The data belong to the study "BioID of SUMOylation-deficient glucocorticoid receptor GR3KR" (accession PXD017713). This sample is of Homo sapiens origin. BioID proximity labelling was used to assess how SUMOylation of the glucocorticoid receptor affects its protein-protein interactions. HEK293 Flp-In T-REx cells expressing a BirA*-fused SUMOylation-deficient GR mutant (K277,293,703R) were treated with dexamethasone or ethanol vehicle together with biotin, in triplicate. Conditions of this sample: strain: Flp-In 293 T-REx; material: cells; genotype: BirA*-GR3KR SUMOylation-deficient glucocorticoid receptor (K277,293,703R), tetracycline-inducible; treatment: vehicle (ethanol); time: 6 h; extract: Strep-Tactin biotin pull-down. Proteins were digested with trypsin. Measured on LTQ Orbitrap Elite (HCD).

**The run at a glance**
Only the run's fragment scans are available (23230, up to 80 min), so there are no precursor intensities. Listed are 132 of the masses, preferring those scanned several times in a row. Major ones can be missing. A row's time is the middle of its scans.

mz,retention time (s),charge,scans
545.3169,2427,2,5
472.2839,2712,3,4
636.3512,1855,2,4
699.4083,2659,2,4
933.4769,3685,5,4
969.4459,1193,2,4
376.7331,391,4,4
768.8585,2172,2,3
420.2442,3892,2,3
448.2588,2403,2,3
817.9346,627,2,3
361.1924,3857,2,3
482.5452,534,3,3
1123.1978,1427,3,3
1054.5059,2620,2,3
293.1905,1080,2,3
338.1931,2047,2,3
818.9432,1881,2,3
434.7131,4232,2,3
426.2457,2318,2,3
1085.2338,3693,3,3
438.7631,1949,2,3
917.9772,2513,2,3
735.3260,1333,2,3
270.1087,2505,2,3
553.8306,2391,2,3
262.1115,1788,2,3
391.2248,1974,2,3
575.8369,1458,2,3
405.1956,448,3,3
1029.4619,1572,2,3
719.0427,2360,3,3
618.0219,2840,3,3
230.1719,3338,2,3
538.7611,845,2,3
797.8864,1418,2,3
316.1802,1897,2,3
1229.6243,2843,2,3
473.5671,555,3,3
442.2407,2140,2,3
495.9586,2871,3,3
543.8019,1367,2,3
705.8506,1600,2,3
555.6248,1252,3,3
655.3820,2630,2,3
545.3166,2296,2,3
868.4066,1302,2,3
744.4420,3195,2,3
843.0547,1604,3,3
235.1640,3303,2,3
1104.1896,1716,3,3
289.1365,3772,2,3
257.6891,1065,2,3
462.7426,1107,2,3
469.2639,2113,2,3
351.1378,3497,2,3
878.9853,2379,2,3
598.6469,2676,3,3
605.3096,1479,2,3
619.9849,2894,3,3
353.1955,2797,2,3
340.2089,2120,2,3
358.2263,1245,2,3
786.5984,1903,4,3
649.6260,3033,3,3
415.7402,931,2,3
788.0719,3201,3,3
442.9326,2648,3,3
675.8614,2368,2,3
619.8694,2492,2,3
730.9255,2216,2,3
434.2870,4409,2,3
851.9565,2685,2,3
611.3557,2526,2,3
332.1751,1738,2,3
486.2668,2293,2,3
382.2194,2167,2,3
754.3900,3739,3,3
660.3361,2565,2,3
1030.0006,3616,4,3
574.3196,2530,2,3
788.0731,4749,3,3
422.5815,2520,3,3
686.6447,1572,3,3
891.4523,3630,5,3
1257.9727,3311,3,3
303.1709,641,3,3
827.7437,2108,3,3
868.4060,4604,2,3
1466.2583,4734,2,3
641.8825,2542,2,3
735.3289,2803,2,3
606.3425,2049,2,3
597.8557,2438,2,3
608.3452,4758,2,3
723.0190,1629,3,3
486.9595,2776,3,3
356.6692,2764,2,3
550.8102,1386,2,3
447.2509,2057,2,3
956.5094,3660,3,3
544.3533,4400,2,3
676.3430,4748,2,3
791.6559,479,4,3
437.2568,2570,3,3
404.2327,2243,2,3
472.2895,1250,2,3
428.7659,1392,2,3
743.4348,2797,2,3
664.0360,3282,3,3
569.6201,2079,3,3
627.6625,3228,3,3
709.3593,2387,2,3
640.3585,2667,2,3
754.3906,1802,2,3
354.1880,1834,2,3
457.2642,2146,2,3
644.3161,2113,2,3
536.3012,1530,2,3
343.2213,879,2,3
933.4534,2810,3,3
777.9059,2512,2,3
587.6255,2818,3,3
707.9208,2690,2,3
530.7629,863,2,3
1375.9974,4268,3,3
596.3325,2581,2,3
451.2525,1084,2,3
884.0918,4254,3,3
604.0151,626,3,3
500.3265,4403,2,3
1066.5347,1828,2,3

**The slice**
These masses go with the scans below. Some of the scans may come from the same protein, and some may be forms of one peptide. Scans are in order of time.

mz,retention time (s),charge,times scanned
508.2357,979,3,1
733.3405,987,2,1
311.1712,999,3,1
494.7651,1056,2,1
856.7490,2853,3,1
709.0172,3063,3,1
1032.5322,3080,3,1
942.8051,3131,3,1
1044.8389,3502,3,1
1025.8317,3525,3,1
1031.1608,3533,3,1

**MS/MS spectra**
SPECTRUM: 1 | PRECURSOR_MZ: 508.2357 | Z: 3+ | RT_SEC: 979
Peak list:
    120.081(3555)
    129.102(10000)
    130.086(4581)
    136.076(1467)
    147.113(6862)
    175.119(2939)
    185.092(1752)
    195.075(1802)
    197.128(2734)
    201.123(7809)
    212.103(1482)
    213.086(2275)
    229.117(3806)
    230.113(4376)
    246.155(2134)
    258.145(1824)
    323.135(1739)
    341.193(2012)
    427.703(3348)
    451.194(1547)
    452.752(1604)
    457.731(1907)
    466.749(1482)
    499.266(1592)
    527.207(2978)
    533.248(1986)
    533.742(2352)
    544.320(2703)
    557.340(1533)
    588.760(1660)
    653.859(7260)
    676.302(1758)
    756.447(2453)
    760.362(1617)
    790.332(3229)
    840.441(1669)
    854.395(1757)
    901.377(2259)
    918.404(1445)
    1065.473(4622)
Putative peptide: VETQFQNGH(+57.02)YDK (confidence 35%)
Marked peaks: {"129.102": "y1-H2O", "201.123": "a2", "147.113": "y1", "1065.473": "y8", "130.086": "y1-NH3", "229.117": "b2", "120.081": "immonium F", "901.377": "y7-NH3", "676.302": "y5", "588.760": "y9-NH3++", "451.194": "y7-NH3++", "136.076": "immonium Y", "918.404": "y7"}

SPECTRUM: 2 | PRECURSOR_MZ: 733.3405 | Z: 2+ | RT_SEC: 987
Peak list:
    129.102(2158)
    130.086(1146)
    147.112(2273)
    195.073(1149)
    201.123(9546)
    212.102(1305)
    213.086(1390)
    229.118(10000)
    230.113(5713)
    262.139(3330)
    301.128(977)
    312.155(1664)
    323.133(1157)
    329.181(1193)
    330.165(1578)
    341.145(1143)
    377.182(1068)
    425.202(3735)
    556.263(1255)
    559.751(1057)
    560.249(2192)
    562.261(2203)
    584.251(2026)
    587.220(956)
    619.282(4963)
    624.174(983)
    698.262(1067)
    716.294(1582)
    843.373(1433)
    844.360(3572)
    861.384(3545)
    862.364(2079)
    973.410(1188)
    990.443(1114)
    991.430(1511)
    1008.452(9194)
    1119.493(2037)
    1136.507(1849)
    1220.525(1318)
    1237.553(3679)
Putative peptide: VETQFQNGHYDK (confidence 99%)
Marked peaks: {"229.118": "b2", "201.123": "a2", "1008.452": "y8", "230.113": "internal TQ", "619.282": "y5", "425.202": "y3", "1237.553": "y10", "844.360": "y7-NH3", "861.384": "y7", "262.139": "y2", "147.112": "y1", "562.261": "y4", "560.249": "y9-NH3++", "129.102": "y1-H2O", "1119.493": "y9-NH3", "1136.507": "y9", "312.155": "b3-H2O", "716.294": "y6-NH3", "330.165": "b3", "991.430": "y8-NH3", "843.373": "y7-H2O", "1220.525": "y10-NH3", "212.102": "internal TQ-H2O", "130.086": "y1-NH3", "990.443": "y8-H2O", "377.182": "internal TQF", "559.751": "y9-H2O++", "301.128": "internal HY"}

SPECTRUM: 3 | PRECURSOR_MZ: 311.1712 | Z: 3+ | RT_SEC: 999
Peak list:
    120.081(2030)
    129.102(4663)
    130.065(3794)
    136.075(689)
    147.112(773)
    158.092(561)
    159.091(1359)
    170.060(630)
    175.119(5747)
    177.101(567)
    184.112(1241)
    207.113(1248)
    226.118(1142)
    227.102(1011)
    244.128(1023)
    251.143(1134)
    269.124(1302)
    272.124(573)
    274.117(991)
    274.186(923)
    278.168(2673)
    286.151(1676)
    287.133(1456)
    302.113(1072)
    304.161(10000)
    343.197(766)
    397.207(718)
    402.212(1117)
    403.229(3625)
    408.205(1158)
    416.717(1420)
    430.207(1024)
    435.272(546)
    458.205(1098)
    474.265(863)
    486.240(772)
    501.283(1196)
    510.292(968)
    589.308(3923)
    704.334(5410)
Putative peptide: VKDWVER (confidence 99%)
Marked peaks: {"304.161": "y2", "175.119": "y1", "704.334": "y5", "589.308": "y4", "403.229": "y3", "286.151": "y2-H2O", "287.133": "y2-NH3", "416.717": "y6++", "159.091": "immonium W", "408.205": "y6-NH3++", "302.113": "internal DW", "430.207": "internal KDW", "244.128": "internal KD", "274.117": "internal DW-CO", "343.197": "b3", "158.092": "y1-NH3"}

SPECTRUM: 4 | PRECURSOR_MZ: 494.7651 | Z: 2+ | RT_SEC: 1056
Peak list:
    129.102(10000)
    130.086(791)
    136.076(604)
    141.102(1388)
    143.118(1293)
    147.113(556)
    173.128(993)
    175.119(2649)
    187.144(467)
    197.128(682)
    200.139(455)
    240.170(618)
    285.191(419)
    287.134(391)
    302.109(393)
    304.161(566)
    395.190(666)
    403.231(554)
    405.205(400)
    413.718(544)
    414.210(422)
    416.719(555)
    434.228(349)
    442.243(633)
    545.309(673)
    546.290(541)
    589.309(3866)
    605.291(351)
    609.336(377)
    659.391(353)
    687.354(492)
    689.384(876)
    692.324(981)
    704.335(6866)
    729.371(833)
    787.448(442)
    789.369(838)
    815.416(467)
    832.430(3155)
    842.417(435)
Compared with scan 3, this peptide measures about 57.02 Da heavier. Recurring here: scan 3's y1, y2, y3, y4, y5 and y6++.
Putative peptide: (+57.02)-VKDWVER (confidence 85%)
Marked peaks: {"129.102": "a1", "704.335": "y5", "589.309": "y4", "832.430": "y6", "175.119": "y1", "304.161": "y2", "416.719": "y6++", "403.231": "y3", "285.191": "b2", "287.134": "y2-NH3"}

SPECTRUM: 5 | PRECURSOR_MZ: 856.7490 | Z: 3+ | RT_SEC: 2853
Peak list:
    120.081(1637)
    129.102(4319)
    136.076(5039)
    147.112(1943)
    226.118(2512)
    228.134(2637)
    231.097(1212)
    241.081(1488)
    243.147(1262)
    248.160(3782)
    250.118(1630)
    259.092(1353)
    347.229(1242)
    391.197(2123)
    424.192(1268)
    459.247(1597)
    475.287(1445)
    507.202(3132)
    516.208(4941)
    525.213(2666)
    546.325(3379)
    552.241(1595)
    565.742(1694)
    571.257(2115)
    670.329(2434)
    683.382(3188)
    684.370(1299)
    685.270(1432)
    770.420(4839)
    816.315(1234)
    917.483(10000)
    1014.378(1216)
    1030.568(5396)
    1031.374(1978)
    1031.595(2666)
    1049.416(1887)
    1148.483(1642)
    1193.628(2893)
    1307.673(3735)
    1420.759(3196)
Putative peptide: EENKSDMNTVLNYIFSHAQVTK (confidence 99%)
Marked peaks: {"917.483": "y8", "1030.568": "y9", "136.076": "immonium Y", "516.208": "b9-H2O++", "770.420": "y7", "129.102": "y1-H2O", "248.160": "y2", "1307.673": "y11", "546.325": "y5", "1420.759": "y12", "683.382": "y6", "1193.628": "y10", "525.213": "b9++", "228.134": "internal LN", "391.197": "internal LNY", "147.112": "y1", "1049.416": "b9", "565.742": "b10-H2O++", "1148.483": "b10", "120.081": "immonium F", "459.247": "y8++", "241.081": "b2-H2O", "475.287": "y4", "259.092": "b2", "424.192": "internal SHAQ", "243.147": "internal NK", "347.229": "y3", "816.315": "b7-H2O", "231.097": "a2"}

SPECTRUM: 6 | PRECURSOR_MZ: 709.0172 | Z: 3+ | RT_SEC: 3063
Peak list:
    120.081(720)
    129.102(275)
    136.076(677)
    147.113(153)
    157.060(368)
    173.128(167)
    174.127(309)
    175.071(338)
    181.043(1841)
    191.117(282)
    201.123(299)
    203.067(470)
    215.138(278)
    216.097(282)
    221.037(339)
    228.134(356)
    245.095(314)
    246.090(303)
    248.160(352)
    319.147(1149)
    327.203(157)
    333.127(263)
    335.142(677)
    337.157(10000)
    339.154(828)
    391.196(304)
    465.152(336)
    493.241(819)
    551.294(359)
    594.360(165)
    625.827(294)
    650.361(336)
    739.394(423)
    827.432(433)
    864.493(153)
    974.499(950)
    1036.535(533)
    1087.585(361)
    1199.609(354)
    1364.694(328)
Putative peptide: SDMNTVLNYIFSH(+57.02)AQVTK (confidence 70%)
Marked peaks: {"974.499": "y8", "120.081": "immonium F", "136.076": "immonium Y", "203.067": "b2", "827.432": "y7", "739.394": "y12++", "1087.585": "y9", "248.160": "y2", "175.071": "a2", "1364.694": "y11", "391.196": "internal LNY", "625.827": "y10++", "129.102": "y1-H2O", "327.203": "internal VLN", "147.113": "y1"}

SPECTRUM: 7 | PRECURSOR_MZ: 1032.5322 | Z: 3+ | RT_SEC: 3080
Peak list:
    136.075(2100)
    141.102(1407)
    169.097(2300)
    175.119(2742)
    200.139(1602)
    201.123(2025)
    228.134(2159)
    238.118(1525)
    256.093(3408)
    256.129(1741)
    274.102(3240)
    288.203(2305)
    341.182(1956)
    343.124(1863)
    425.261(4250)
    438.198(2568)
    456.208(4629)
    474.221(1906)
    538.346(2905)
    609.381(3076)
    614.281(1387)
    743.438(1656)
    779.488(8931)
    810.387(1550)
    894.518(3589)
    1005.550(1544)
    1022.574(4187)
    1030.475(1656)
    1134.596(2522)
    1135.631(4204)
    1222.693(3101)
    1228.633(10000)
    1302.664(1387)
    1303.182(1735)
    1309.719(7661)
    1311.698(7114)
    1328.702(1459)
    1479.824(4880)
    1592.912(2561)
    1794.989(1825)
Putative peptide: EGSLSPASVGSDTLSDLGISSLQDGLALHIR (confidence 98%)
Marked peaks: {"779.488": "y7", "1309.719": "y12", "1311.698": "y26++", "1479.824": "y14", "456.208": "b5-H2O", "425.261": "y3", "1022.574": "y9", "894.518": "y8", "256.093": "b3-H2O", "274.102": "b3", "1222.693": "y11", "609.381": "y5", "538.346": "y4", "175.119": "y1", "1592.912": "y15", "1134.596": "y22++", "288.203": "y2", "169.097": "internal PA", "201.123": "internal SL", "474.221": "b5", "1794.989": "y17", "256.129": "internal SPA", "1303.182": "y26-NH3++", "1005.550": "y9-NH3", "238.118": "internal SPA-H2O", "141.102": "internal PA-CO"}

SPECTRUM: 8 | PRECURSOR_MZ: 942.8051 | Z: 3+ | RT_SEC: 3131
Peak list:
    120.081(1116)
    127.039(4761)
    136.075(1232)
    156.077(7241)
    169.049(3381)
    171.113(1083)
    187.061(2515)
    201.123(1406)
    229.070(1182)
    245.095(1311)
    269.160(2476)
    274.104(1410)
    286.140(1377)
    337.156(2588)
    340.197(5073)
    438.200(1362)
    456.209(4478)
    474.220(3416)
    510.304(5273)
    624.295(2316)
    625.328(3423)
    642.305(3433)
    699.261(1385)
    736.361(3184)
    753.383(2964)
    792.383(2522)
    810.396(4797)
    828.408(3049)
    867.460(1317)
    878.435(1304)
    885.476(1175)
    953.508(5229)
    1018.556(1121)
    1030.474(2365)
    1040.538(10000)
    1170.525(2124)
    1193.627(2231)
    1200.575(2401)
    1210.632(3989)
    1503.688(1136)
Relative to scan 7, the neutral mass is about 269.18 Da lighter. The peaks in common include that scan's b3 and b5. Moved by the same mass: scan 7's y3 to 156.077 (y1 here), y4 to 269.160 (y2 here), y5 to 340.197 (y3 here), y7 to 510.304 (y5 here), y8 to 625.328 (y6 here).
Putative peptide: EGSLSPASVGSDTLSDLGISSLQDGLALH (confidence 99%)
Marked peaks: {"1040.538": "y10", "156.077": "y1", "510.304": "y5", "953.508": "y9", "340.197": "y3", "810.396": "b9-H2O", "456.209": "b5-H2O", "1210.632": "y12", "642.305": "b7", "625.328": "y6", "474.220": "b5", "736.361": "y7-NH3", "828.408": "b9", "753.383": "y7", "269.160": "y2", "624.295": "b7-H2O", "1193.627": "y12-NH3", "1170.525": "b13-H2O", "274.104": "b3", "201.123": "internal SL", "286.140": "internal DLG", "1503.688": "b16", "171.113": "internal LG"}

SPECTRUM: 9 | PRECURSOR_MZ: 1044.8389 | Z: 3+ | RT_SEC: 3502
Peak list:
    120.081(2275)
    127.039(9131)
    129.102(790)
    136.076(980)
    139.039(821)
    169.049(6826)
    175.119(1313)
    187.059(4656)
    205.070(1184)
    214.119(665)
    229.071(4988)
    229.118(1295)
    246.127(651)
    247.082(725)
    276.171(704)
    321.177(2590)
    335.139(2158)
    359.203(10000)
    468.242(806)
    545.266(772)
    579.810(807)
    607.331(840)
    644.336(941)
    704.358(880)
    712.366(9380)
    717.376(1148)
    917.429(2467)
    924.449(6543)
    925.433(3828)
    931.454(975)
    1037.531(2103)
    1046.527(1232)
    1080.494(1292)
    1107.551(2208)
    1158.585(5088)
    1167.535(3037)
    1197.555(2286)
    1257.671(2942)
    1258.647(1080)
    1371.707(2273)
Putative peptide: VFH(+57.02)YVLDNLVNVMNGYC(+57.02)LPDPFFSSK (confidence 25%)
Marked peaks: {"712.366": "y6", "924.449": "y8", "1158.585": "b9", "1257.671": "b10", "321.177": "y3", "1197.555": "y10", "120.081": "immonium F", "1371.707": "b11", "1037.531": "y9", "136.076": "immonium Y", "931.454": "b7", "579.810": "b9++", "468.242": "y4", "129.102": "y1-H2O"}

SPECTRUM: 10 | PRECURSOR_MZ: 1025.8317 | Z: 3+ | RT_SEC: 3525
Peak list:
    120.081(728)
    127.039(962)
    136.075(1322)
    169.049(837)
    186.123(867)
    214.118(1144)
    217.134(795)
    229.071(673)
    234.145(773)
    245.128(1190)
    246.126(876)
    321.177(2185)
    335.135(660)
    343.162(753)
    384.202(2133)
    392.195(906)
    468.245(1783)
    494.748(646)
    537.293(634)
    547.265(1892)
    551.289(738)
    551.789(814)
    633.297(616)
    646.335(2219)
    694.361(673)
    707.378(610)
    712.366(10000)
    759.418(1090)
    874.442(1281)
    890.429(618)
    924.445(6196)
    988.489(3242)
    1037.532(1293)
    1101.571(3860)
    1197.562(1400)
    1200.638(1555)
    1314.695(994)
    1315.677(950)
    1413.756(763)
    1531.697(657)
Putative peptide: VFHYVLDNLVNVMNGYC(+57.02)LPDPFFSSK (confidence 99%)
Marked peaks: {"712.366": "y6", "924.445": "y8", "1101.571": "b9", "988.489": "b8", "646.335": "b5", "321.177": "y3", "384.202": "b3", "547.265": "b4", "468.245": "y4", "1200.638": "b10", "1197.562": "y10", "136.075": "immonium Y", "1037.532": "y9", "874.442": "b7", "245.128": "internal PF", "214.118": "internal VN", "759.418": "b6", "1314.695": "b11", "392.195": "internal PFF", "186.123": "internal VN-CO", "551.789": "b9++ M+1", "217.134": "internal PF-CO", "234.145": "y2", "1413.756": "b12", "343.162": "internal LDN", "551.289": "b9++", "120.081": "immonium F", "694.361": "y6-H2O", "335.135": "internal NGY", "1531.697": "y13", "494.748": "b8++", "707.378": "b12++"}

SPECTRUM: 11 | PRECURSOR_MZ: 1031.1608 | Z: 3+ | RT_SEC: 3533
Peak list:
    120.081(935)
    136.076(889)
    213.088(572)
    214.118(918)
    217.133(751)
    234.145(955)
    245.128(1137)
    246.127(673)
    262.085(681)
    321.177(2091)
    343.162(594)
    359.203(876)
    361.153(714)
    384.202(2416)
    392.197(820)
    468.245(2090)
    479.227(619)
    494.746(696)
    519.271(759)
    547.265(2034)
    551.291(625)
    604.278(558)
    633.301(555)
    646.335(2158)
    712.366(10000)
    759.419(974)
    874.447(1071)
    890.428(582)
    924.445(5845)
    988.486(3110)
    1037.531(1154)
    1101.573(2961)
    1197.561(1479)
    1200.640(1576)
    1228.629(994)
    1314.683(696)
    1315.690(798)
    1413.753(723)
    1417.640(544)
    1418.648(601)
Relative to scan 10, the neutral mass is about 15.99 Da heavier. Recurring here: that scan's b12, y2, y3, y4, y6, y8, y9 and y10.
Putative peptide: VFHYVLDNLVNVM(+15.99)NGYC(+57.02)LPDPFFSSK (confidence 99%)
Marked peaks: {"712.366": "y6", "924.445": "y8", "988.486": "b8", "1101.573": "b9", "384.202": "b3", "646.335": "b5", "321.177": "y3", "468.245": "y4", "547.265": "b4", "1200.640": "b10", "1197.561": "y10", "1037.531": "y9", "245.128": "internal PF", "874.447": "b7", "759.419": "b6", "234.145": "y2", "120.081": "immonium F", "214.118": "internal VN", "136.076": "immonium Y", "392.197": "internal PFF", "1315.690": "b11 M+1", "519.271": "y9++", "217.133": "internal PF-CO", "1413.753": "b12", "361.153": "internal NVM(+15.99)", "494.746": "b8++", "1314.683": "b11", "262.085": "internal M(+15.99)N", "551.291": "b9++", "479.227": "internal PFFS", "1418.648": "y12 M+1", "343.162": "internal LDN", "213.088": "internal PD", "604.278": "internal PDPFF", "1417.640": "y12"}

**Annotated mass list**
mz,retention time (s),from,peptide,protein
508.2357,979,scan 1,VETQFQNGH(+57.02)YDK (only a guess),"ACACA, if the peptide is right"
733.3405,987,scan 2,VETQFQNGHYDK,ACACA
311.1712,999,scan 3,VKDWVER,ACACA
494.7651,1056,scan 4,(+57.02)-VKDWVER,ACACA
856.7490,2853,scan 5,EENKSDMNTVLNYIFSHAQVTK,ACACA
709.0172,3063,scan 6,SDMNTVLNYIFSH(+57.02)AQVTK (uncertain),"ACACA, if the peptide is right"
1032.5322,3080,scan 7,EGSLSPASVGSDTLSDLGISSLQDGLALHIR,ACACA
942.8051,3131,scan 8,EGSLSPASVGSDTLSDLGISSLQDGLALH,ACACA
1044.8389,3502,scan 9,VFH(+57.02)YVLDNLVNVMNGYC(+57.02)LPDPFFSSK (only a guess),"ACACA, if the peptide is right"
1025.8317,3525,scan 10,VFHYVLDNLVNVMNGYC(+57.02)LPDPFFSSK,ACACA
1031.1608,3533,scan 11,VFHYVLDNLVNVM(+15.99)NGYC(+57.02)LPDPFFSSK,ACACA

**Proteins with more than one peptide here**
- Scans 2, 3, 4, 5, 7, 8, 10 and 11: 6 peptides of Acetyl-CoA carboxylase 1 (ACACA, Q13085). These scans cover residues 46-76, 852-884, 997-1008 and 1015-1036 of its 2346 residues. Scans 1, 6 and 9 may belong here too.